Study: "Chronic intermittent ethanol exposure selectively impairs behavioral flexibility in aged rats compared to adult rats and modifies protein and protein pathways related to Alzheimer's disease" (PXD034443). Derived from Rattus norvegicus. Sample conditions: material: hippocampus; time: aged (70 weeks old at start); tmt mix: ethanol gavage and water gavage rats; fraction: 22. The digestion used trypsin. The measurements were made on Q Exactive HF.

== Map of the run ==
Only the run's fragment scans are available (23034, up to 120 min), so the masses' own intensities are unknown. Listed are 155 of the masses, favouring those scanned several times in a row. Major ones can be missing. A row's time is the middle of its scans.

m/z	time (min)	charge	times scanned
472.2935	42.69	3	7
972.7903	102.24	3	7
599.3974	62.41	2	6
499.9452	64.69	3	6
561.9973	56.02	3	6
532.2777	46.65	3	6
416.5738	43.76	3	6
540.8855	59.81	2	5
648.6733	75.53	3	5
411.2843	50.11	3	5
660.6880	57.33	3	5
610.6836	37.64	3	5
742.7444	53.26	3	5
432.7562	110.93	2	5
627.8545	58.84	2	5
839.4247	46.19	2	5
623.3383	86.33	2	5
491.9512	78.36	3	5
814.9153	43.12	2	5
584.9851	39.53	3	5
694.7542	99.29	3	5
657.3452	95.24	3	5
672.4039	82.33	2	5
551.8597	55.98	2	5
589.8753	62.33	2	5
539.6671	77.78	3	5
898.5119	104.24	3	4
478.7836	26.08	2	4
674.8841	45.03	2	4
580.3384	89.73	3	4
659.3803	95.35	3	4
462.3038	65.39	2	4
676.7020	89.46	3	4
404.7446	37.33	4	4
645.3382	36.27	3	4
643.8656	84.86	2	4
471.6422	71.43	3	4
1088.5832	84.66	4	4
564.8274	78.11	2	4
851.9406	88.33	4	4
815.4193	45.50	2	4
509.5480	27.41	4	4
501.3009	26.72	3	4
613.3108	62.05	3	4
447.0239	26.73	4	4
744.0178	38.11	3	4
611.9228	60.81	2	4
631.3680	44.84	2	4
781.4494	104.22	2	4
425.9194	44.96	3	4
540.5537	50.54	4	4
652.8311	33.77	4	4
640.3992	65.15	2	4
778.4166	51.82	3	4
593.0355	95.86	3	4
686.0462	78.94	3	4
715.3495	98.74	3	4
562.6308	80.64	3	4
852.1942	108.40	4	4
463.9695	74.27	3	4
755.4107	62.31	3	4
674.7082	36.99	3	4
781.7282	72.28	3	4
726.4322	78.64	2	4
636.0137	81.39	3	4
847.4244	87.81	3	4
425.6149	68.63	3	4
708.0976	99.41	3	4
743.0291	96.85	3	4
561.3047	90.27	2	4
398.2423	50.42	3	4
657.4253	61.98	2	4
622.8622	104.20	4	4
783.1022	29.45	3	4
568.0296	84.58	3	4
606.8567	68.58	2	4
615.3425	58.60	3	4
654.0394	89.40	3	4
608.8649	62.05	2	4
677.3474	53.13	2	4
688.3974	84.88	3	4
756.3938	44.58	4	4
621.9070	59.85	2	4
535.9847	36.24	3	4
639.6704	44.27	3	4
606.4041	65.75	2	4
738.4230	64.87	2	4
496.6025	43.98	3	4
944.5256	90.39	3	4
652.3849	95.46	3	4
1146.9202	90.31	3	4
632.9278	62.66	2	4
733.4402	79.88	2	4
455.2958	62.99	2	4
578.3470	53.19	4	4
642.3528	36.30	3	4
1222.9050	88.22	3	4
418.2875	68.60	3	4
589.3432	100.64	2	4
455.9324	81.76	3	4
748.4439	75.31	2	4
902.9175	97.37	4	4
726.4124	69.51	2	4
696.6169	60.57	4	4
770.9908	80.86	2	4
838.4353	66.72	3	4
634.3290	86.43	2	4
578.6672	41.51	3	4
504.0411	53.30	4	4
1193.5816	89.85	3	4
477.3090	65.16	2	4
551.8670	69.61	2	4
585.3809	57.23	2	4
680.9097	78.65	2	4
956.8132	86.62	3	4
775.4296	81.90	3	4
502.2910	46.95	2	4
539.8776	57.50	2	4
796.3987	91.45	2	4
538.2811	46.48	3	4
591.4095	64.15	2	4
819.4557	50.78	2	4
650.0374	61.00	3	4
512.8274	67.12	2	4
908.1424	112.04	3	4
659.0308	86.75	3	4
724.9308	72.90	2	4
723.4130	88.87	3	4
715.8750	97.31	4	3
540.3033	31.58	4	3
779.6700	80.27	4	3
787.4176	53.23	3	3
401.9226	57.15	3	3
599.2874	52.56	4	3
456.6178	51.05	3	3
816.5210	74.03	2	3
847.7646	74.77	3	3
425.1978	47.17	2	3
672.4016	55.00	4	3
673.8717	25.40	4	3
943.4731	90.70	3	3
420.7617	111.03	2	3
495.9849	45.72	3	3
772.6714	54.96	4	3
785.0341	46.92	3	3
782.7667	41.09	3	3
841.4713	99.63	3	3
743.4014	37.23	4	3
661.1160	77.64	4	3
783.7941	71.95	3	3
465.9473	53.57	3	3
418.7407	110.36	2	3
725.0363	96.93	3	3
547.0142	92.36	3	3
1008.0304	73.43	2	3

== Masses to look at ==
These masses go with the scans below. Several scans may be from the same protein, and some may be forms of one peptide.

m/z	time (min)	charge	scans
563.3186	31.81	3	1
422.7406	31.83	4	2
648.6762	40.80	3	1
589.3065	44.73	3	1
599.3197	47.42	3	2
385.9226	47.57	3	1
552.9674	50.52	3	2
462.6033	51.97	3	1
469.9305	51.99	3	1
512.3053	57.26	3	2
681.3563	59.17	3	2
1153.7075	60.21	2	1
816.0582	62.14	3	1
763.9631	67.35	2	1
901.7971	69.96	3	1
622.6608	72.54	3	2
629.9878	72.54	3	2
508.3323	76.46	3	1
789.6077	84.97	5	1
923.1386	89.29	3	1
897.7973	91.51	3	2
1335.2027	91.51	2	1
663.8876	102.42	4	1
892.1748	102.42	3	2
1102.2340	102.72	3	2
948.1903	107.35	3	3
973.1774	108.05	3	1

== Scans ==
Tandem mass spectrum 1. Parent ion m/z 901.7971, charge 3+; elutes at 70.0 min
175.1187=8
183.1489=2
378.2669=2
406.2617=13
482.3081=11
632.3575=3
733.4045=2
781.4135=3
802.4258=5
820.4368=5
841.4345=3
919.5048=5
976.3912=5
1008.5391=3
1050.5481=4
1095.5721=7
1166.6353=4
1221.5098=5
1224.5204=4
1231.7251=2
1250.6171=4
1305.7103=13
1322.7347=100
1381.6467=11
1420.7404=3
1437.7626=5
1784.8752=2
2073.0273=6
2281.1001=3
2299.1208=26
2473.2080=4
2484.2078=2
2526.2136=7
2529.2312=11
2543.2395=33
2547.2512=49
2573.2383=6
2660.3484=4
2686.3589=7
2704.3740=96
Peptide call: [+304.2071]-TPETSVMSEDPISNLC[+57.0215]RPPLR
Chance of being right: 0.99
Protein: Torsin-1A-interacting protein 1 (Tor1aip1, Q5PQX1)
Ion assignments:
ion	m/z
y1 +R	175.12
y4 +PPL	482.31
y11	1322.73
y12 +D	1437.76
y15 +MSE	1784.88
b1 +[+304.2071]-T	406.26
b3 +PE	632.36
b4 +T	733.40
b5 +S	820.44
b6 +V	919.50
b7 +M	1050.55
b10 +SED	1381.65
y6-NH3	781.41
y8-NH3	1008.54
y9-NH3	1095.57
y11-NH3	1305.71
y12-NH3	1420.74
y20-NH3	2281.10
b5-H2O	802.43
a1	378.27

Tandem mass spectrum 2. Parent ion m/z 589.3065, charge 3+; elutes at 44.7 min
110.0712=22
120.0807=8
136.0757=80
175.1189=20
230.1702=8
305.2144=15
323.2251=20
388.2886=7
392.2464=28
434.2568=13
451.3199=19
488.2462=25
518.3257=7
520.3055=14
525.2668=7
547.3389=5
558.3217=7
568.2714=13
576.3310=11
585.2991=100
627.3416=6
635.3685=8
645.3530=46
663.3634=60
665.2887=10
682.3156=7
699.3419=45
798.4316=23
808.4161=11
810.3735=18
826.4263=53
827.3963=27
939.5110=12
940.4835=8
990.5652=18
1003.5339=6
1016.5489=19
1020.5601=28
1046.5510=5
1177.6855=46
Peptide call: [+304.2071]-SPSSYLQNPPSER
Chance of being right: 0.99
Protein: Neutral ceramidase (Asah2, Q91XT9)
Ion assignments:
ion	m/z
y1 +R	175.12
y4 +PSE	488.25
y5 +P	585.30
y6 +N	699.34
y7 +Q	827.40
y8 +L	940.48
b1 +[+304.2071]-S	392.25
b3 +PS	576.33
b4 +S	663.36
b5 +Y	826.43
b6 +L	939.51
y5-NH3	568.27
y6-NH3	682.32
y7-NH3	810.37
b3-H2O	558.32
b4-H2O	645.35
b5-H2O	808.42
a4	635.37
a5	798.43
Y immonium	136.08
intact tag	305.21

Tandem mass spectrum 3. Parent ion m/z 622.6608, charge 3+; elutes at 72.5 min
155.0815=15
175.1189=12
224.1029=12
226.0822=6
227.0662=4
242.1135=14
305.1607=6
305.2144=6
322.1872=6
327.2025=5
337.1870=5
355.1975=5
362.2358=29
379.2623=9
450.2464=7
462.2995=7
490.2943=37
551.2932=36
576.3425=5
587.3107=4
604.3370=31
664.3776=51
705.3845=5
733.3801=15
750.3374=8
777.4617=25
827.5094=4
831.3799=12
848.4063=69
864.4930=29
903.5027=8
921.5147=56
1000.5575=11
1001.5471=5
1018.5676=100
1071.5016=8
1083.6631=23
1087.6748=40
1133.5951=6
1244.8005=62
Peptide call: [+304.2071]-GQNEDPGSLLTQFR
Chance of being right: 0.99
Protein: Amino acid transporter heavy chain SLC3A2 (Slc3a2, Q794F9)
Ion assignments:
ion	m/z
y1 +R	175.12
y2 +F	322.19
y3 +Q	450.25
y4 +T	551.29
y5 +L	664.38
y6 +L	777.46
y7 +S	864.49
y8 +G	921.51
y9 +P	1018.57
y10 +D	1133.60
b1 +[+304.2071]-G	362.24
b2 +Q	490.29
b3 +N	604.34
b4 +E	733.38
b5 +D	848.41
y2-NH3	305.16
y8-H2O	903.50
y9-H2O	1000.56
y9-NH3	1001.55
b3-NH3	587.31
b5-NH3	831.38
b8-H2O	1071.50
a2	462.30
a3	576.34
a4	705.38
internal-PG	155.08
internal-PGS-H2O	224.10
internal-PGS	242.11
internal-PGSL	355.20
intact tag	305.21

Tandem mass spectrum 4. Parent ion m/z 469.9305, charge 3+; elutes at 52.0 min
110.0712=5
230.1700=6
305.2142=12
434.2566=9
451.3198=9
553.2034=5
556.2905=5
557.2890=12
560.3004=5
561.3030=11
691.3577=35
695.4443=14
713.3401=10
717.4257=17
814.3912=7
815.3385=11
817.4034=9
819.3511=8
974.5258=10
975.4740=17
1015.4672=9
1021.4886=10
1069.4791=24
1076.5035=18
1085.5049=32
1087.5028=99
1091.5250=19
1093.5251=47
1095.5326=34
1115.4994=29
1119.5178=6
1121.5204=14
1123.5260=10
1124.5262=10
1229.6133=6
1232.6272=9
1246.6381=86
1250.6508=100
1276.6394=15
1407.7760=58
Peptide call: no reliable match

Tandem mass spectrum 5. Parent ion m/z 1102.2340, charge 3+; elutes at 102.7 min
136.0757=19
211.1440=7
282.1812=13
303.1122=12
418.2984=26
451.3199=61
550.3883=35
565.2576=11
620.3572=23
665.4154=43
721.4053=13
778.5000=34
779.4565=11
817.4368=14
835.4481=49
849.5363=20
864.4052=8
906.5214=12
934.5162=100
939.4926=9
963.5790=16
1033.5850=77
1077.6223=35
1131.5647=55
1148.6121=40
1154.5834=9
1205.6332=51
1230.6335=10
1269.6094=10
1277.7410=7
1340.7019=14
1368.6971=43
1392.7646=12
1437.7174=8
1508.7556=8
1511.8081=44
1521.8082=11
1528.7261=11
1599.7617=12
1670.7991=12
Peptide call: [+304.2071]-DTVTNVVDGYC[+57.0215]AALEDSINNALDVK[+304.2071]
Chance of being right: 0.99
Protein: Conserved oligomeric Golgi complex subunit 5 (Cog5, A0A8I6G993)
Ion assignments:
ion	m/z
y1 +K[+304.2071]	451.32
y2 +V	550.39
y3 +D	665.42
y4 +L	778.50
y5 +A	849.54
y6 +N	963.58
y7 +N	1077.62
y9 +SI	1277.74
y10 +D	1392.76
y11 +E	1521.81
b3 +[+304.2071]-DTV	620.36
b4 +T	721.41
b5 +N	835.45
b6 +V	934.52
b7 +V	1033.59
b8 +D	1148.61
b9 +G	1205.63
b10 +Y	1368.70
b11 +C[+57.0215]	1528.73
b12 +A	1599.76
b13 +A	1670.80
b5-H2O	817.44
a6	906.52
a10	1340.70
internal-C[+57.0215]AA	303.11
Y immonium	136.08

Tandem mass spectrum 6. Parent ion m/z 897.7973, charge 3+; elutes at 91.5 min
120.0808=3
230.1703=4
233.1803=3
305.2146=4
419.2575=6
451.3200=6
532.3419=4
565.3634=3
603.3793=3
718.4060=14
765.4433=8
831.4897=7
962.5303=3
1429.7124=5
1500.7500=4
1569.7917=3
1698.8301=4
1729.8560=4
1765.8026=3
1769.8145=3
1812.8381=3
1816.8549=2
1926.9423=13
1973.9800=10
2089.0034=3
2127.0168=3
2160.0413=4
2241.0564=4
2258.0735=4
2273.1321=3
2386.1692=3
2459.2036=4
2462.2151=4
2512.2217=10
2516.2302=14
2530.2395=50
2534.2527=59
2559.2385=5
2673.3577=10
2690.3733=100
Peptide call: [+304.2071]-NIADLMTQAGVEELDAENK[+304.2071] + a sodium ion in place of a proton (+21.982 Da) (site open)
Chance of being right: 0.90
Protein: Heat shock factor-binding protein 1 (Hsbp1, Q8K3X8)
Ion assignments:
ion	m/z
y1 +K[+304.2071]	451.32
y2 +N	565.36
y4 +AE	765.44
y10	1429.71
y11 +A	1500.75
y13 +TQ	1729.86
y15 +LM	1973.98
y16 +D	2089.00
y17 +A	2160.04
y18 +I	2273.13
b1 +[+304.2071]-N	419.26
b2 +I	532.34
b3 +A	603.38
b4 +D	718.41
b5 +L	831.49
b6 +M	962.53
b13	1698.83
b15 +LD	1926.94
b17 +AE	2127.02
b18 +N	2241.06
intact tag	305.21

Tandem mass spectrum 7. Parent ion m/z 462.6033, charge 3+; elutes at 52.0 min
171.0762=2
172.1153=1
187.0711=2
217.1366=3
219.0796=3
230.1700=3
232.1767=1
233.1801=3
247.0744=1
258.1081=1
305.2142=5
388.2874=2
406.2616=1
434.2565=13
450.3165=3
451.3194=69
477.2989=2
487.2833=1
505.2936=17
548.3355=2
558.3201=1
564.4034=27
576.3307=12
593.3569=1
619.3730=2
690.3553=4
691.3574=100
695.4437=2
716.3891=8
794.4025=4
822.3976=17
Peptide call: [+304.2071]-EAADMLK[+304.2071]
Chance of being right: 0.99
Protein: Dynamin-1-like protein (Dnm1l, O35303)
Ion assignments:
ion	m/z
y1 +K[+304.2071]	451.32
y2 +L	564.40
y3 +M	695.44
b1 +[+304.2071]-E	434.26
b2 +A	505.29
b3 +A	576.33
b4 +D	691.36
b5 +M	822.40
b2-H2O	487.28
b3-H2O	558.32
a1	406.26
a2	477.30
a3	548.34
a5	794.40
internal-AD	187.07
internal-DM-CO	219.08
internal-DM	247.07
internal-AAD	258.11
intact tag	305.21

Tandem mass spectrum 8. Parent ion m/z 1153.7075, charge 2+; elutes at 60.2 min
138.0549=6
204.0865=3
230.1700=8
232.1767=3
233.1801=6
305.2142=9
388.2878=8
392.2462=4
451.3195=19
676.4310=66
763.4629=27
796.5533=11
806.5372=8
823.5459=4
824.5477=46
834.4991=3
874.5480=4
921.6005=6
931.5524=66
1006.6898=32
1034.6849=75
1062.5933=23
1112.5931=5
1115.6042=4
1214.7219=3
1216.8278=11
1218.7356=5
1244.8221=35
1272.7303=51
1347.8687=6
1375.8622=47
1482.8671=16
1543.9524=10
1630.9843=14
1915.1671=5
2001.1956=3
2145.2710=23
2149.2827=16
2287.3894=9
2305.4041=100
Peptide call: [+304.2071]-SK[+304.2071]PIPIMPASPQK[+304.2071]
Chance of being right: 0.99
Protein: Dynamin-1-like protein (Dnm1l, O35303)
Ion assignments:
ion	m/z
y1 +K[+304.2071]	451.32
y3 +PQ	676.43
y4 +S	763.46
y5 +A	834.50
y6 +P	931.55
y7 +M	1062.59
y9 +PI	1272.73
y11 +PI	1482.87
y12 +K[+304.2071]	1915.17
b1 +[+304.2071]-S	392.25
b2 +K[+304.2071]	824.55
b3 +P	921.60
b4 +I	1034.68
b6 +PI	1244.82
b7 +M	1375.86
b9 +PA	1543.95
b10 +S	1630.98
b2-H2O	806.54
a2	796.55
a4	1006.69
a6	1216.83
a7	1347.87
intact tag	305.21

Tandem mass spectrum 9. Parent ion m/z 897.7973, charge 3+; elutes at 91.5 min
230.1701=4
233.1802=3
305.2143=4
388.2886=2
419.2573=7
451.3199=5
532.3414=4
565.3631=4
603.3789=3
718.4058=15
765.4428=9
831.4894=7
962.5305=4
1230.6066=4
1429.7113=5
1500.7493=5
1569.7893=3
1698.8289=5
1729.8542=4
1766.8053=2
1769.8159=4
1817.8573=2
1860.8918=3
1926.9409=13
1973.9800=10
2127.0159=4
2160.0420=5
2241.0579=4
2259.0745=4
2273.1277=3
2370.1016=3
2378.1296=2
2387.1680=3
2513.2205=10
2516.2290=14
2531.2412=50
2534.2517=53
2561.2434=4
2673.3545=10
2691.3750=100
The same precursor as scan 6 and at about the same time. A modification may sit on another residue here, which would move the fragments between the two sites. Recurring here: that scan's y2, y4, y10, y11, y13, y15, y17 and y18.
Peptide call: [+304.2071]-NIADLMTQAGVEELDAENK[+304.2071] with a sodium ion in place of a proton (+21.982 Da); the site is not settled
Chance of being right: 0.90
Protein: Heat shock factor-binding protein 1 (Hsbp1, Q8K3X8)
Ion assignments:
ion	m/z
y1 +K[+304.2071]	451.32
y2 +N	565.36
y4 +AE	765.44
y10	1429.71
y11 +A	1500.75
y13 +TQ	1729.85
y14 +M	1860.89
y15 +L	1973.98
y17 +AD	2160.04
y18 +I	2273.13
b1 +[+304.2071]-N	419.26
b2 +I	532.34
b3 +A	603.38
b4 +D	718.41
b5 +L	831.49
b6 +M	962.53
b12	1569.79
b13 +E	1698.83
b15 +LD	1926.94
b17 +AE	2127.02
b18 +N	2241.06
precursor	2691.38
intact tag	305.21

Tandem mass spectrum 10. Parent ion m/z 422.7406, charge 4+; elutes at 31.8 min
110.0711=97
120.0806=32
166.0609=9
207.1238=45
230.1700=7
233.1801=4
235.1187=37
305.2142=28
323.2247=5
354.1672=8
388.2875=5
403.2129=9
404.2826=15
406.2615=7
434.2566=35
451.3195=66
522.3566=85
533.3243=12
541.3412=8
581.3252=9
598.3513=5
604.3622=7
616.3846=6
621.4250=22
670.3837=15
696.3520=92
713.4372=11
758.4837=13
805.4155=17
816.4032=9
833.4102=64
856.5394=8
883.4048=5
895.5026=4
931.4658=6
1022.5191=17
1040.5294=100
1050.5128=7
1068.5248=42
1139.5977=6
Peptide call: [+304.2071]-EFDHPHVAK[+304.2071]
Chance of being right: 0.99
Protein: Tyrosine-protein kinase receptor TYRO3 (Tyro3, P55146)
Ion assignments:
ion	m/z
y1 +K[+304.2071]	451.32
y2 +A	522.36
y3 +V	621.43
y4 +H	758.48
b1 +[+304.2071]-E	434.26
b2 +F	581.33
b3 +D	696.35
b4 +H	833.41
a1	406.26
a4	805.42
internal-HP-CO	207.12
internal-HP	235.12
H immonium	110.07
F immonium	120.08
intact tag	305.21

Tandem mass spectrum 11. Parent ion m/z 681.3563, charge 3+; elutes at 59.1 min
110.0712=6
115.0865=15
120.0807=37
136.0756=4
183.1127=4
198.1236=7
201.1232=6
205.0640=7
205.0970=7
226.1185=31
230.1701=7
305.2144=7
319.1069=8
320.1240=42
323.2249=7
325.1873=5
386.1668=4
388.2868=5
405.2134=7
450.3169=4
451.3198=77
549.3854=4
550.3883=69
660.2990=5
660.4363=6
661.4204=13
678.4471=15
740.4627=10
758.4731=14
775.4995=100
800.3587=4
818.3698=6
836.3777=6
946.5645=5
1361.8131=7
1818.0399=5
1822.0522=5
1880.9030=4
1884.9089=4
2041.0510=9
Peptide call: FGDLSSASAIM[+15.9949]GNPQVK[+304.2071]
Chance of being right: 0.99
Protein: Hemoglobin subunit beta-2 (P11517) (or a close relative)
Ion assignments:
ion	m/z
y1 +K[+304.2071]	451.32
y2 +V	550.39
y3 +Q	678.45
y4 +P	775.50
y6 +GN	946.56
b2 +FG	205.10
b3 +D	320.12
b9	836.38
y3-H2O	660.44
y3-NH3	661.42
y4-NH3	758.47
b7-H2O	660.30
b9-H2O	818.37
internal-LS-H2O	183.11
internal-PQ-CO	198.12
internal-LS	201.12
internal-M[+15.9949]G	205.06
internal-PQ	226.12
internal-M[+15.9949]GN	319.11
internal-PQV	325.19
F immonium	120.08
intact tag	305.21

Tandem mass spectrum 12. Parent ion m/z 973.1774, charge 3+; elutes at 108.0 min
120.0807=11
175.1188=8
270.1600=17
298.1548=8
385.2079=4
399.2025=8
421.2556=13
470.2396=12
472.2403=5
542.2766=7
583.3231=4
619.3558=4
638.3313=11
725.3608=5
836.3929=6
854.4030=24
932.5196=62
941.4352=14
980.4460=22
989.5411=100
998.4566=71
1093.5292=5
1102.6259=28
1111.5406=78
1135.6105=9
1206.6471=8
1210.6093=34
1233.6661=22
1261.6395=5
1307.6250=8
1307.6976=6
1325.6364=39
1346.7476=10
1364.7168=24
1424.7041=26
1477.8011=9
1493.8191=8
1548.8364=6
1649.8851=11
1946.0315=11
Peptide call: [+304.2071]-WM[+15.9949]SESGIVDVFLMLGPSVLDVFR
Chance of being right: 0.99
Protein: Glucosidase II alpha subunit (Ganab, D3ZAN3)
Ion assignments:
ion	m/z
y1 +R	175.12
y3 +VF	421.26
y8	932.52
y9 +G	989.54
y10 +L	1102.63
y11 +M	1233.67
y12 +L	1346.75
y13 +F	1493.82
b2 +[+304.2071]-WM[+15.9949]	638.33
b3 +S	725.36
b4 +E	854.40
b5 +S	941.44
b6 +G	998.46
b7 +I	1111.54
b8 +V	1210.61
b9 +D	1325.64
b10 +V	1424.70
b4-H2O	836.39
b6-H2O	980.45
b7-H2O	1093.53
b9-CH4SO	1261.64
b9-H2O	1307.63
internal-GIVD	385.21
F immonium	120.08

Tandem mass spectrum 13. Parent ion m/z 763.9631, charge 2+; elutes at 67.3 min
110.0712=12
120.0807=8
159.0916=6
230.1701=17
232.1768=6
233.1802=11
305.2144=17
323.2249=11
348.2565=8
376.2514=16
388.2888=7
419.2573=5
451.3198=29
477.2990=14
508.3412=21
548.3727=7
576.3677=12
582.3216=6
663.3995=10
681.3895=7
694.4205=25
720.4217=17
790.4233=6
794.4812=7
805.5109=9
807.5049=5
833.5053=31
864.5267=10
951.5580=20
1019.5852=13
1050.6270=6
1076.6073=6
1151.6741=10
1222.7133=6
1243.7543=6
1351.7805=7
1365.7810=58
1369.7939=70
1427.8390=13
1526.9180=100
Peptide call: [+304.2071]-ATVSGLWGK[+304.2071]
Chance of being right: 0.99
Protein: Hemoglobin subunit beta-2 (P11517) (or a close relative)
Ion assignments:
ion	m/z
y1 +K[+304.2071]	451.32
y2 +G	508.34
y3 +W	694.42
y4 +L	807.50
y5 +G	864.53
y6 +S	951.56
y7 +V	1050.63
y8 +T	1151.67
b1 +[+304.2071]-A	376.25
b2 +T	477.30
b3 +V	576.37
b4 +S	663.40
b5 +G	720.42
b6 +L	833.51
b7 +W	1019.59
b8 +G	1076.61
a1	348.26
a3	548.37
a6	805.51
precursor	1526.92
W immonium	159.09
intact tag	305.21

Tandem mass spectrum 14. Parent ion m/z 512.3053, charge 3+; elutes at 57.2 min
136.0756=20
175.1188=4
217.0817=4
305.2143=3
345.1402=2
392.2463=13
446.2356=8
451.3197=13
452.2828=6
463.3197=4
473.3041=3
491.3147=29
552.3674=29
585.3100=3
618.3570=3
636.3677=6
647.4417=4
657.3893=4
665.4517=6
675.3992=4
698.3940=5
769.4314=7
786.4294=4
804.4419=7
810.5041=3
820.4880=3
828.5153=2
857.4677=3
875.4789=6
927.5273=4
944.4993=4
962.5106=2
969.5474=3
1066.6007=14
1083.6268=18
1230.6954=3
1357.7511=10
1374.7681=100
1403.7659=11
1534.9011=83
Peptide call: [+304.2071]-FPSLALRPSSR
Chance of being right: 0.99
Protein: Phosphatidylinositol 4,5-bisphosphate 5-phosphatase A (Inpp5j, Q9JMC1)
Ion assignments:
ion	m/z
y1 +R	175.12
y4 +PSS	446.24
y10	1083.63
b1 +[+304.2071]-F	452.28
b3 +PS	636.37
b5 +LA	820.49
y5-NH3	585.31
y6-NH3	698.39
y7-NH3	769.43
y9-NH3	969.55
y10-NH3	1066.60
b3-H2O	618.36
precursor	1534.90
intact tag	305.21

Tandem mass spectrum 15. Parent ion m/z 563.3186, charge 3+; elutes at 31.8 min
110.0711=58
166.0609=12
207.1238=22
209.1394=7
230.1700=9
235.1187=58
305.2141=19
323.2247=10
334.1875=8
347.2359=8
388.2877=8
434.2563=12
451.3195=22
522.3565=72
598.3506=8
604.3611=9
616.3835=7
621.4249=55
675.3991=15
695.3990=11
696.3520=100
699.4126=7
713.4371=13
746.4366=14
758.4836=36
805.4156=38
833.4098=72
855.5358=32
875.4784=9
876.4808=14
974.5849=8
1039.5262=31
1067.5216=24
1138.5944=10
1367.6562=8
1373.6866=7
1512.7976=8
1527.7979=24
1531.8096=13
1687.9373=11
Same neutral mass as scan 10, at another charge and at about the same time. The peaks in common include that scan's b1, b3, b4, y1, y2, y3 and y4.
Peptide call: [+304.2071]-EFDHPHVAK[+304.2071]
Chance of being right: 0.99
Protein: Tyrosine-protein kinase receptor TYRO3 (Tyro3, P55146)
Ion assignments:
ion	m/z
y1 +K[+304.2071]	451.32
y2 +A	522.36
y3 +V	621.42
y4 +H	758.48
y5 +P	855.54
b1 +[+304.2071]-E	434.26
b3 +FD	696.35
b4 +H	833.41
b6 +PH	1067.52
a4	805.42
a6	1039.53
precursor	1687.94
internal-HP-CO	207.12
internal-HP	235.12
internal-PHV	334.19
H immonium	110.07
intact tag	305.21

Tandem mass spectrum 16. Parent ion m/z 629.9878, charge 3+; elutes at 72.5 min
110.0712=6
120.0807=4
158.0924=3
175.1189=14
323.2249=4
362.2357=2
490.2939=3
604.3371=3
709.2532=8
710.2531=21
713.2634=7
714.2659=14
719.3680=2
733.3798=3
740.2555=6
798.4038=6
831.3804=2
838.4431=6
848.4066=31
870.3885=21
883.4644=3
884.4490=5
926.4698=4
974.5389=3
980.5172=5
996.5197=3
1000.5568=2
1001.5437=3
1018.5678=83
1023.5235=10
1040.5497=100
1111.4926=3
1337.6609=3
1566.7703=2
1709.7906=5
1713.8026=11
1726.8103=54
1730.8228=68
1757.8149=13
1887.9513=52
Relative to scan 3, the neutral mass is about 21.98 Da heavier. Shared peaks include scan 3's b1, b2, b3, b4, y1 and y9. Shifted by that mass: that scan's b5 to 870.39.
Peptide call: [+304.2071]-GQNEDPGSLLTQFR with a sodium ion in place of a proton (+21.982 Da); the site is not settled
Chance of being right: 0.90
Protein: Amino acid transporter heavy chain SLC3A2 (Slc3a2, Q794F9)
Ion assignments:
ion	m/z
y1 +R	175.12
y9	1018.57
b1 +[+304.2071]-G	362.24
b2 +Q	490.29
b3 +N	604.34
b4 +E	733.38
b5 +D[+21.9819]	870.39
b8 +PGS	1111.49
b10 +LL	1337.66
b12 +TQ	1566.77
y1-NH3	158.09
y9-H2O	1000.56
y9-NH3	1001.54
precursor	1887.95
F immonium	120.08

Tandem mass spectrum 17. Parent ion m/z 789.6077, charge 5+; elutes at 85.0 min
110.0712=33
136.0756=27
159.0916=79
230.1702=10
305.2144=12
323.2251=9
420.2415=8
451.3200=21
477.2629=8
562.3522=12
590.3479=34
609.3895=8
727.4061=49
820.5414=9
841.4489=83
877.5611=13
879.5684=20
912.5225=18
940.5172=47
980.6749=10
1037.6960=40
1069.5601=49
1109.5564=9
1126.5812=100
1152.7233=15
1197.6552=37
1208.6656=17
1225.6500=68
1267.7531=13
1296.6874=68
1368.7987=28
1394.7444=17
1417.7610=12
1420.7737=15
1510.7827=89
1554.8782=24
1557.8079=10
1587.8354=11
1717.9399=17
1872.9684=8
Peptide call: [+304.2071]-DGIHNVEGVAVDWMGDNLYWTDDGPK[+304.2071]K[+304.2071]
Chance of being right: 0.99
Protein: Prolow-density lipoprotein receptor-related protein 1 (Lrp1, G3V928)
Ion assignments:
ion	m/z
y1 +K[+304.2071]	451.32
y3 +PK[+304.2071]	980.67
y4 +G	1037.70
y5 +D	1152.72
y6 +D	1267.75
y7 +T	1368.80
y8 +W	1554.88
y9 +Y	1717.94
b1 +[+304.2071]-D	420.24
b2 +G	477.26
b3 +I	590.35
b4 +H	727.41
b5 +N	841.45
b6 +V	940.52
b7 +E	1069.56
b8 +G	1126.58
b9 +V	1225.65
b10 +A	1296.69
b12 +VD	1510.78
b8-NH3	1109.56
a3	562.35
a6	912.52
a9	1197.66
H immonium	110.07
Y immonium	136.08
W immonium	159.09
intact tag	305.21

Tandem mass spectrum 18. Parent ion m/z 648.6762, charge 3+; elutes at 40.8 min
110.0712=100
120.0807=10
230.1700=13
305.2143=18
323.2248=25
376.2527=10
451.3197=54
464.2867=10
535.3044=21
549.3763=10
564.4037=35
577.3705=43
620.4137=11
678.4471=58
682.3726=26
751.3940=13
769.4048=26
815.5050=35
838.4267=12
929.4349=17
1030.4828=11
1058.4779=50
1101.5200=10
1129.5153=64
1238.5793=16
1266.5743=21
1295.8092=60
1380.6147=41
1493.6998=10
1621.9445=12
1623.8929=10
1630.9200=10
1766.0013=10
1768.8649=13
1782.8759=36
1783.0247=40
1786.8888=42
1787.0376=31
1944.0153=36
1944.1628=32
Peptide call: [+304.2071]-TEFSC[+57.0215]EAHNIK[+304.2071]
Chance of being right: 0.99
Protein: Tyrosine-protein kinase receptor TYRO3 (Tyro3, P55146)
Ion assignments:
ion	m/z
y1 +K[+304.2071]	451.32
y2 +I	564.40
y3 +N	678.45
y4 +H	815.51
b2 +[+304.2071]-TE	535.30
b3 +F	682.37
b4 +S	769.40
b5 +C[+57.0215]	929.43
b6 +E	1058.48
b7 +A	1129.52
b8 +H	1266.57
b9 +N	1380.61
b10 +I	1493.70
b4-H2O	751.39
a6	1030.48
a7	1101.52
a8	1238.58
precursor	1944.02
H immonium	110.07
F immonium	120.08
intact tag	305.21

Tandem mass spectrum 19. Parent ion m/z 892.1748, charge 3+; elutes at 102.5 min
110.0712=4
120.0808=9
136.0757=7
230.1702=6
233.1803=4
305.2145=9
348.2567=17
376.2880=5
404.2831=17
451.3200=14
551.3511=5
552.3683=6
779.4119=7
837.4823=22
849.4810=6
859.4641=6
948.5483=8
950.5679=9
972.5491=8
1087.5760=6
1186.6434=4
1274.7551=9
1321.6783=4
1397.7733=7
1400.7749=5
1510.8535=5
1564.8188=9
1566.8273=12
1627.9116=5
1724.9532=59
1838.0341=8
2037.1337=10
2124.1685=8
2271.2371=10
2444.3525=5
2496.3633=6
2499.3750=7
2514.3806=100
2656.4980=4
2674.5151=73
Peptide call: [+304.2071]-VFSPNVVNLTLVDLPGMTK[+304.2071] with a sodium ion in place of a proton (+21.982 Da); the site is not settled
Chance of being right: 0.90
Protein: Dynamin-1-like protein (Dnm1l, O35303)
Ion assignments:
ion	m/z
y1 +K[+304.2071]	451.32
y2 +T	552.37
y5 +PGM	837.48
y6 +L	950.57
y7 +D[+21.9819]	1087.58
y8 +V	1186.64
y10 +TL	1400.77
y12 +NL	1627.91
y16	2037.13
y17 +S	2124.17
y18 +F	2271.24
b1 +[+304.2071]-V	404.28
b2 +F	551.35
b5 +SPN	849.48
b6 +V	948.55
b9 +VNL	1274.76
b13	1724.95
b14 +L	1838.03
a1	376.29
precursor	2674.52
F immonium	120.08
intact tag	305.21

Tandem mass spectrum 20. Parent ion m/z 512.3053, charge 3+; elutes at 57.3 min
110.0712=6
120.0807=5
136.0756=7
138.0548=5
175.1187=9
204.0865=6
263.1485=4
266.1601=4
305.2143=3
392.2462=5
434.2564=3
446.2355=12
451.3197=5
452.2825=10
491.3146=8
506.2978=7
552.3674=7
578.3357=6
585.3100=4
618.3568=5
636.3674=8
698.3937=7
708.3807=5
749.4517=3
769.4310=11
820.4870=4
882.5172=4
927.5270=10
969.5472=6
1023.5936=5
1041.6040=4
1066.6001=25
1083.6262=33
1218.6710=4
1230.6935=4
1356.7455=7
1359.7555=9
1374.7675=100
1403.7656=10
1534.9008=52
The same precursor as scan 14 and at about the same time. The peaks in common include scan 14's b1, b3, b5, y1, y4 and y10.
Peptide call: [+304.2071]-FPSLALRPSSR
Chance of being right: 0.99
Protein: Phosphatidylinositol 4,5-bisphosphate 5-phosphatase A (Inpp5j, Q9JMC1)
Ion assignments:
ion	m/z
y1 +R	175.12
y4 +PSS	446.24
y10	1083.63
b1 +[+304.2071]-F	452.28
b3 +PS	636.37
b4 +L	749.45
b5 +A	820.49
y5-NH3	585.31
y6-NH3	698.39
y7-NH3	769.43
y8-NH3	882.52
y9-NH3	969.55
y10-NH3	1066.60
b3-H2O	618.36
precursor-H2O^3	506.30
precursor	1534.90
F immonium	120.08
intact tag	305.21

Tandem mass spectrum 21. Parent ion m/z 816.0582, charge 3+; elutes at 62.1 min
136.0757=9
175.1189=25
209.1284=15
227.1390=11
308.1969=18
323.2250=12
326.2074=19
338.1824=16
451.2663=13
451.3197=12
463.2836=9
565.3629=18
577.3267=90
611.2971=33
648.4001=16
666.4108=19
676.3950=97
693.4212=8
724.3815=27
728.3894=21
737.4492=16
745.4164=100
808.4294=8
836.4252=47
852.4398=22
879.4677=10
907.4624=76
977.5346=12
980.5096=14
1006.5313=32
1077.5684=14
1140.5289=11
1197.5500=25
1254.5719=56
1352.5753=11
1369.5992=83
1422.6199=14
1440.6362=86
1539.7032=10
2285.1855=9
Peptide call: [+304.2071]-GTNVC[+57.0215]AVAN[+0.9840]GGC[+57.0215]QQLC[+57.0215]LYR
Chance of being right: 0.99
Protein: Prolow-density lipoprotein receptor-related protein 1 (Lrp1, G3V928)
Ion assignments:
ion	m/z
y1 +R	175.12
y2 +Y	338.18
y3 +L	451.27
y4 +C[+57.0215]	611.30
y5 +L	724.38
y6 +Q	852.44
y8 +C[+57.0215]Q	1140.53
y9 +G	1197.55
y10 +G	1254.57
y11 +N[+0.9840]	1369.60
y12 +A	1440.64
y13 +V	1539.70
b2 +[+304.2071]-GT	463.28
b3 +N	577.33
b4 +V	676.40
b5 +C[+57.0215]	836.43
b6 +A	907.46
b7 +V	1006.53
b8 +A	1077.57
y11-NH3	1352.58
a4	648.40
a5	808.43
a6	879.47
Y immonium	136.08

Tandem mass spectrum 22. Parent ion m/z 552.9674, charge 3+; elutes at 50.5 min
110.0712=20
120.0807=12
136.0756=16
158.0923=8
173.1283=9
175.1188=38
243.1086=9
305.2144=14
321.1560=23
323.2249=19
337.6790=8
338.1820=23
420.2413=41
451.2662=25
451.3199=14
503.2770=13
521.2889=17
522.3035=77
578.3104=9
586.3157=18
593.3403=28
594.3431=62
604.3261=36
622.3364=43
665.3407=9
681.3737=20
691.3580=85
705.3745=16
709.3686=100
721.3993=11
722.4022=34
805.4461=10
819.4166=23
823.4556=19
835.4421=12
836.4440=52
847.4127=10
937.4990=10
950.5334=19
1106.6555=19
Peptide call: [+304.2071]-DTTSLNQAALYR
Chance of being right: 0.99
Protein: Peroxisomal multifunctional enzyme type 2 (Hsd17b4, P97852)
Ion assignments:
ion	m/z
y1 +R	175.12
y2 +Y	338.18
y3 +L	451.27
y4 +A	522.30
y5 +A	593.34
y6 +Q	721.40
y7 +N	835.44
b1 +[+304.2071]-D	420.24
b2 +T	521.29
b3 +T	622.34
b4 +S	709.37
y1-NH3	158.09
y2-NH3	321.16
b2-H2O	503.28
b3-H2O	604.33
b4-H2O	691.36
a3	594.34
a4	681.37
internal-NQ	243.11
Y immonium	136.08
intact tag	305.21

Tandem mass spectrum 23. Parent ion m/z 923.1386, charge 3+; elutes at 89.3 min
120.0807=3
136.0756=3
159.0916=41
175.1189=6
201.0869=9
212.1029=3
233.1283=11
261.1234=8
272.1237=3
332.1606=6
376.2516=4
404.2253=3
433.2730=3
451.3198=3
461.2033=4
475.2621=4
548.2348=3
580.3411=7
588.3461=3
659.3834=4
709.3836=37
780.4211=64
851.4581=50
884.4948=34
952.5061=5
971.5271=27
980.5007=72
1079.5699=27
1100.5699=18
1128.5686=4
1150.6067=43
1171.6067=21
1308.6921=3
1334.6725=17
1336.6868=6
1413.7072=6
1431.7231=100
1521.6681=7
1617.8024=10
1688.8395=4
Peptide call: [+304.2071]-AGFEAAEVAWPYAESPQALASAAR
Chance of being right: 0.99
Protein: Putative hydroxypyruvate isomerase (Hyi, F1LZJ4)
Ion assignments:
ion	m/z
y1 +R	175.12
y4 +SAA	404.23
y5 +A	475.26
y6 +L	588.35
y7 +A	659.38
y9 +PQ	884.49
y10 +S	971.53
y11 +E	1100.57
y12 +A	1171.61
y13 +Y	1334.67
y14 +P	1431.72
y15 +W	1617.80
y16 +A	1688.84
b1 +[+304.2071]-A	376.25
b2 +G	433.27
b3 +F	580.34
b4 +E	709.38
b5 +A	780.42
b6 +A	851.46
b7 +E	980.50
b8 +V	1079.57
b9 +A	1150.61
b10 +W	1336.69
y14-H2O	1413.71
a7	952.51
a10	1308.69
internal-EA	201.09
internal-PY-CO	233.13
internal-PY	261.12
internal-EAA	272.12
internal-PYA	332.16
internal-PYAE	461.20
internal-PYAES	548.23
F immonium	120.08
Y immonium	136.08
W immonium	159.09

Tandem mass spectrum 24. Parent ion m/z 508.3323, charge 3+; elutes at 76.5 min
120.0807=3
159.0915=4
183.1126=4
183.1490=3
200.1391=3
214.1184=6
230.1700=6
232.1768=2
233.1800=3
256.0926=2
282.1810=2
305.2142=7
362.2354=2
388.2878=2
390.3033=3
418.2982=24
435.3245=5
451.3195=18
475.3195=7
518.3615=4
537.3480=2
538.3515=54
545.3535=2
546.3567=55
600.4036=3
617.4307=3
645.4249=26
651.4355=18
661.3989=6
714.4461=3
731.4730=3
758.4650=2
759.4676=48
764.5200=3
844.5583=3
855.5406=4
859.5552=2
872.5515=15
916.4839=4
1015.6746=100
Peptide call: [+304.2071]-LQVNLLSK[+304.2071]
Chance of being right: 0.99
Protein: Kinase non-catalytic C-lobe domain-containing protein 1 (Kndc1, D4A8Q2)
Ion assignments:
ion	m/z
y1 +K[+304.2071]	451.32
y2 +S	538.35
y3 +L	651.44
y4 +L	764.52
b1 +[+304.2071]-L	418.30
b2 +Q	546.36
b3 +V	645.42
b4 +N	759.47
b5 +L	872.55
a1	390.30
a2	518.36
a3	617.43
a4	731.47
a5	844.56
internal-VN	214.12
intact tag	305.21

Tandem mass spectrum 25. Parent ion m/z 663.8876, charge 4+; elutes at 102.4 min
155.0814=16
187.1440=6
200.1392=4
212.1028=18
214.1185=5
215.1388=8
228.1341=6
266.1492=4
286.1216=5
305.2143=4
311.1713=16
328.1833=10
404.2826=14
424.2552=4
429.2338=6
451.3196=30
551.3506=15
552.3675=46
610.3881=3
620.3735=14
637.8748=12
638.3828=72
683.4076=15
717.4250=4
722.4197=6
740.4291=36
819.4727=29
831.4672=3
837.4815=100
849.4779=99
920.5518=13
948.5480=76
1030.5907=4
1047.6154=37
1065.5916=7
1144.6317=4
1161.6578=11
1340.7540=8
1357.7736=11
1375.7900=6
Relative to scan 19, this peptide measures about 21.98 Da lighter. Recurring here: that scan's b1, b2, b5, b6, y1, y2 and y5. Shifted by that mass: scan 19's y7 to 1065.59.
Peptide call: [+304.2071]-VFSPNVVNLTLVDLPGMTK[+304.2071]
Chance of being right: 0.99
Protein: Dynamin-1-like protein (Dnm1l, O35303)
Ion assignments:
ion	m/z
y1 +K[+304.2071]	451.32
y2 +T	552.37
y3 +M	683.41
y4 +G	740.43
y5 +P	837.48
y7 +DL	1065.59
b1 +[+304.2071]-V	404.28
b2 +F	551.35
b3 +S	638.38
b5 +PN	849.48
b6 +V	948.55
b7 +V	1047.62
b8 +N	1161.66
b10 +LT	1375.79
y4-H2O	722.42
y5-H2O	819.47
b3-H2O	620.37
b4-H2O	717.43
b5-H2O	831.47
b7-NH3	1030.59
b8-NH3	1144.63
b10-H2O	1357.77
a3	610.39
a6	920.55
internal-PG	155.08
internal-LT-CO	187.14
internal-NL-CO	200.14
internal-PN	212.10
internal-NV	214.12
internal-LT	215.14
internal-NL	228.13
internal-PGM	286.12
internal-PNV	311.17
internal-TLVD	429.23
intact tag	305.21

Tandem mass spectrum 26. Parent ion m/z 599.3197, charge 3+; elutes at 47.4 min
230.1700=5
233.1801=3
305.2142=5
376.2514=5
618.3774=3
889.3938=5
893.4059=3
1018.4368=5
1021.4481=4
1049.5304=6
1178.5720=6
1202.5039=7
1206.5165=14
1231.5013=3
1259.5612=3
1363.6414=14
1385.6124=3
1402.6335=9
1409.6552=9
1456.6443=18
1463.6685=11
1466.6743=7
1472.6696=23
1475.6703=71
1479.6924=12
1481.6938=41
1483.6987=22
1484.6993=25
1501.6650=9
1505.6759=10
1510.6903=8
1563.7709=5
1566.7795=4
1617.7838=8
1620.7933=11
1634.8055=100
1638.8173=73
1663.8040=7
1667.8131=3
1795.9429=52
Peptide call: no reliable match

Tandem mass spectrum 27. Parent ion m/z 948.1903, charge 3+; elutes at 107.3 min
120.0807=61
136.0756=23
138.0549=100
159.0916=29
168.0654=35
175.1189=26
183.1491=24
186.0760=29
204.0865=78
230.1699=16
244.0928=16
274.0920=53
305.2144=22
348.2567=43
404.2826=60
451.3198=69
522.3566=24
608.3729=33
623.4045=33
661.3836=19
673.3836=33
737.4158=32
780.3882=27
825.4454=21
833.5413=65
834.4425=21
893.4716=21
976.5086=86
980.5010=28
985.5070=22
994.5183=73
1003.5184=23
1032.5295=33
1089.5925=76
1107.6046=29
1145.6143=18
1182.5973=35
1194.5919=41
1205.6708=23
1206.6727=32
Peptide call: [+304.2071]-TMQDITLVVETLLQQMQDK[+304.2071]
Chance of being right: 0.90
Protein: Heat shock factor-binding protein 1 (Hsbp1, Q8K3X8)
Ion assignments:
ion	m/z
y1 +K[+304.2071]	451.32
y4 +MQD	825.45
b4	780.39
b5 +I	893.47
b6 +T	994.52
b7 +L	1107.60
b8 +V	1206.67
b6-H2O	976.51
intact tag	305.21

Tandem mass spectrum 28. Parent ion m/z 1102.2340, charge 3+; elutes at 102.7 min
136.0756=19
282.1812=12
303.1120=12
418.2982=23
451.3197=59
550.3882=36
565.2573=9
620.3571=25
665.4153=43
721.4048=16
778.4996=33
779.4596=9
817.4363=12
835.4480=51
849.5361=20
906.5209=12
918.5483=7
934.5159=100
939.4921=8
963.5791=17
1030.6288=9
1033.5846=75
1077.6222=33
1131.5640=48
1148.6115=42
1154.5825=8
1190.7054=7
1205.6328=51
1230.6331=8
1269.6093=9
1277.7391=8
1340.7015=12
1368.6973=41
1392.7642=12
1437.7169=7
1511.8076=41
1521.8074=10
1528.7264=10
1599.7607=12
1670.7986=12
Same precursor as scan 5 and at about the same time. Shared peaks include that scan's y3, y4, y5, y6, y7, y9, y10 and y11.
Peptide call: [+304.2071]-DTVTNVVDGYC[+57.0215]AALEDSINNALDVK[+304.2071]
Chance of being right: 0.99
Protein: Conserved oligomeric Golgi complex subunit 5 (Cog5, A0A8I6G993)
Ion assignments:
ion	m/z
y1 +K[+304.2071]	451.32
y2 +V	550.39
y3 +D	665.42
y4 +L	778.50
y5 +A	849.54
y6 +N	963.58
y7 +N	1077.62
y8 +I	1190.71
y9 +S	1277.74
y10 +D	1392.76
y11 +E	1521.81
b3 +[+304.2071]-DTV	620.36
b4 +T	721.40
b5 +N	835.45
b6 +V	934.52
b7 +V	1033.58
b8 +D	1148.61
b9 +G	1205.63
b10 +Y	1368.70
b11 +C[+57.0215]	1528.73
b12 +A	1599.76
b13 +A	1670.80
b5-H2O	817.44
a6	906.52
a10	1340.70
internal-C[+57.0215]AA	303.11
Y immonium	136.08

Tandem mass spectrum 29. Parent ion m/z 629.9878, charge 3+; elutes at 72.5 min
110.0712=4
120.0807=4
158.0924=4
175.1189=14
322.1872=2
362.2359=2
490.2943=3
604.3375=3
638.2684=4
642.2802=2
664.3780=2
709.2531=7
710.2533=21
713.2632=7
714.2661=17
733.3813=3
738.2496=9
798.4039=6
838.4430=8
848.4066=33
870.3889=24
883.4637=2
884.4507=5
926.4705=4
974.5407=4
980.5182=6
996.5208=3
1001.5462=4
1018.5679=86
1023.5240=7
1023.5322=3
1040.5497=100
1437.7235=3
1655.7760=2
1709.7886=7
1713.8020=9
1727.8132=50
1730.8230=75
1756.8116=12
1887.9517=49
The same precursor as scan 16 and at about the same time. Recurring here: scan 16's b1, b2, b3, b4, b5, y1 and y9.
Peptide call: [+304.2071]-GQNEDPGSLLTQFR, carrying a sodium ion in place of a proton (+21.982 Da) at an undetermined site
Chance of being right: 0.90
Protein: Amino acid transporter heavy chain SLC3A2 (Slc3a2, Q794F9)
Ion assignments:
ion	m/z
y1 +R	175.12
y2 +F	322.19
y5 +LTQ	664.38
y9	1018.57
b1 +[+304.2071]-G	362.24
b2 +Q	490.29
b3 +N	604.34
b4 +E	733.38
b5 +D[+21.9819]	870.39
y1-NH3	158.09
y9-NH3	1001.55
precursor	1887.95
F immonium	120.08

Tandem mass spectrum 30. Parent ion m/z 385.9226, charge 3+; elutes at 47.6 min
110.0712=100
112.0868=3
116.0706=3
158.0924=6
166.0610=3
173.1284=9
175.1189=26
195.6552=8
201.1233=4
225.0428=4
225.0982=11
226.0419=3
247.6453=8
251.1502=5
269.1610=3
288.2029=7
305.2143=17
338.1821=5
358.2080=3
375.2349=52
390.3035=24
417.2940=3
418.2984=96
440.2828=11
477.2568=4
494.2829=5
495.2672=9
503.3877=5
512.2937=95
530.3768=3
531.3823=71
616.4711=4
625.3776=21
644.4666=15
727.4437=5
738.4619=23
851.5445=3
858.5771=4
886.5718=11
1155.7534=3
Peptide call: [+304.2071]-ILIHSLR
Chance of being right: 0.40
Other contenders: [+304.2071]-ILLHSLR (confidence 0.40); [+304.2071]-LLLHSLR (confidence 0.05); [+304.2071]-LLIHSLR (confidence 0.05)
Protein: DENN domain containing 4C (Dennd4c, A0ABK0L1E9) (or a close relative)
Ion assignments (best match):
ion	m/z
y1 +R	175.12
y2 +L	288.20
y3 +S	375.23
y4 +H	512.29
y5 +I	625.38
y6 +L	738.46
b1 +[+304.2071]-I	418.30
b2 +L	531.38
b3 +I	644.47
y1-NH3	158.09
y3-NH3	358.21
y4-H2O	494.28
y4-NH3	495.27
y4-H2O^2	247.65
a1	390.30
a2	503.39
a3	616.47
precursor	1155.75
internal-SL-CO	173.13
internal-SL	201.12
internal-HS	225.10
internal-IH	251.15
internal-IHS	338.18
H immonium	110.07
R-NH3 immonium	112.09
intact tag	305.21

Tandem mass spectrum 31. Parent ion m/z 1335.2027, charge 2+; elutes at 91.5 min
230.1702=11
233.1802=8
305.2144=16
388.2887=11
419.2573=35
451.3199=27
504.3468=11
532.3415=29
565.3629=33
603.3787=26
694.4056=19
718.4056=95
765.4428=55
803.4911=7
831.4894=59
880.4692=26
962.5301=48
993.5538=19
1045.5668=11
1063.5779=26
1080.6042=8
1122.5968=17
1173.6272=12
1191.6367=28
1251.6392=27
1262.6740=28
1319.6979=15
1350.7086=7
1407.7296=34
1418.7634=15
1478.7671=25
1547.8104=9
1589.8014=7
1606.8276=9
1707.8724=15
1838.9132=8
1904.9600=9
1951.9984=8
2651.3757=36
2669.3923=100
Against scan 6, the neutral mass is about 21.98 Da lighter. The peaks in common include scan 6's b2, b3, b4, b5, b6, y1, y2 and y4. Shifted by that mass: scan 6's b15 to 1904.96, y10 to 1407.73, y11 to 1478.77, y13 to 1707.87, y15 to 1952.00.
Peptide call: [+304.2071]-NIADLMTQAGVEELDAENK[+304.2071]
Chance of being right: 0.99
Protein: Heat shock factor-binding protein 1 (Hsbp1, Q8K3X8)
Ion assignments:
ion	m/z
y1 +K[+304.2071]	451.32
y2 +N	565.36
y3 +E	694.41
y4 +A	765.44
y5 +D	880.47
y6 +L	993.55
y7 +E	1122.60
y8 +E	1251.64
y9 +V	1350.71
y10 +G	1407.73
y11 +A	1478.77
y12 +Q	1606.83
y13 +T	1707.87
y14 +M	1838.91
y15 +L	1952.00
b1 +[+304.2071]-N	419.26
b2 +I	532.34
b3 +A	603.38
b4 +D	718.41
b5 +L	831.49
b6 +M	962.53
b7 +T	1063.58
b8 +Q	1191.64
b9 +A	1262.67
b10 +G	1319.70
b11 +V	1418.76
b12 +E	1547.81
b15 +ELD	1904.96
y12-NH3	1589.80
b7-H2O	1045.57
b8-H2O	1173.63
a2	504.35
a5	803.49
precursor	2669.39
intact tag	305.21

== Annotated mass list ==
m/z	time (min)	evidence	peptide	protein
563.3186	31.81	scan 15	[+304.2071]-EFDHPHVAK[+304.2071]	Tyro3
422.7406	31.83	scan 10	[+304.2071]-EFDHPHVAK[+304.2071]	Tyro3
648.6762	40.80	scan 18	[+304.2071]-TEFSC[+57.0215]EAHNIK[+304.2071]	Tyro3
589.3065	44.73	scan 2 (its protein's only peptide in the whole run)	[+304.2071]-SPSSYLQNPPSER	Asah2 (rests on one peptide)
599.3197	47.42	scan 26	not assigned	-
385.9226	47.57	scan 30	[+304.2071]-ILIHSLR (I or L uncertain)	Dennd4c (or a close relative)
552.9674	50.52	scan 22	[+304.2071]-DTTSLNQAALYR	Hsd17b4
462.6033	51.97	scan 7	[+304.2071]-EAADMLK[+304.2071]	Dnm1l
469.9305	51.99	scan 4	not assigned	-
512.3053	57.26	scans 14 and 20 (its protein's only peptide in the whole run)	[+304.2071]-FPSLALRPSSR	Inpp5j (rests on one peptide)
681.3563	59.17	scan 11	FGDLSSASAIM[+15.9949]GNPQVK[+304.2071]	Hemoglobin subunit beta-2 (P11517) (or a close relative)
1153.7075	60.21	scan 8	[+304.2071]-SK[+304.2071]PIPIMPASPQK[+304.2071]	Dnm1l
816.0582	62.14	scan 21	[+304.2071]-GTNVC[+57.0215]AVAN[+0.9840]GGC[+57.0215]QQLC[+57.0215]LYR	Lrp1
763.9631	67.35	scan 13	[+304.2071]-ATVSGLWGK[+304.2071]	Hemoglobin subunit beta-2 (P11517) (or a close relative)
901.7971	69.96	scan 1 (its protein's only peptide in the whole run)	[+304.2071]-TPETSVMSEDPISNLC[+57.0215]RPPLR	Tor1aip1 (rests on one peptide)
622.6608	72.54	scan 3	[+304.2071]-GQNEDPGSLLTQFR	Slc3a2
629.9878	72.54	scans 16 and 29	[+304.2071]-GQNEDPGSLLTQFR plus a sodium ion in place of a proton (+21.982 Da), site not determined	Slc3a2
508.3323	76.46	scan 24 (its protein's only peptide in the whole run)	[+304.2071]-LQVNLLSK[+304.2071]	Kndc1 (rests on one peptide)
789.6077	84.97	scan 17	[+304.2071]-DGIHNVEGVAVDWMGDNLYWTDDGPK[+304.2071]K[+304.2071]	Lrp1
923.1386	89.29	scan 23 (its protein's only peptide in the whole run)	[+304.2071]-AGFEAAEVAWPYAESPQALASAAR	Hyi (rests on one peptide)
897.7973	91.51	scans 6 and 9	[+304.2071]-NIADLMTQAGVEELDAENK[+304.2071] with a sodium ion in place of a proton (+21.982 Da) (unlocalised)	Hsbp1
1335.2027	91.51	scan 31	[+304.2071]-NIADLMTQAGVEELDAENK[+304.2071]	Hsbp1
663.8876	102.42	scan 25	[+304.2071]-VFSPNVVNLTLVDLPGMTK[+304.2071]	Dnm1l
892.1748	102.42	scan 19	[+304.2071]-VFSPNVVNLTLVDLPGMTK[+304.2071] with a sodium ion in place of a proton (+21.982 Da) (unlocalised)	Dnm1l
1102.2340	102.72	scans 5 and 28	[+304.2071]-DTVTNVVDGYC[+57.0215]AALEDSINNALDVK[+304.2071]	Cog5
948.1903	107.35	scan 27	[+304.2071]-TMQDITLVVETLLQQMQDK[+304.2071]	Hsbp1
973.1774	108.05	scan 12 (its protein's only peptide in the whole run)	[+304.2071]-WM[+15.9949]SESGIVDVFLMLGPSVLDVFR	Ganab (rests on one peptide)

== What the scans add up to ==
- Scans 6, 9, 27 and 31: 2 peptides of Heat shock factor-binding protein 1 (Hsbp1, Q8K3X8). These scans cover residues 8-26 and 51-69 of its 76 residues.
- Scans 7, 8, 19 and 25: 3 peptides of Dynamin-1-like protein (Dnm1l, O35303). These scans cover residues 147-165, 626-638 and 731-737 of its 755 residues.
- Scans 10, 15 and 18: 2 peptides of Tyrosine-protein kinase receptor TYRO3 (Tyro3, P55146). These scans cover residues 189-199 and 564-572 of its 880 residues.
- Scans 11 and 13: 2 peptides of Hemoglobin subunit beta-2 (P11517). These scans cover residues 10-18 and 46-62 of its 147 residues.
- Scans 17 and 21: 2 peptides of Prolow-density lipoprotein receptor-related protein 1 (Lrp1, G3V928). These scans cover residues 600-626 and 2156-2174 of its 4545 residues.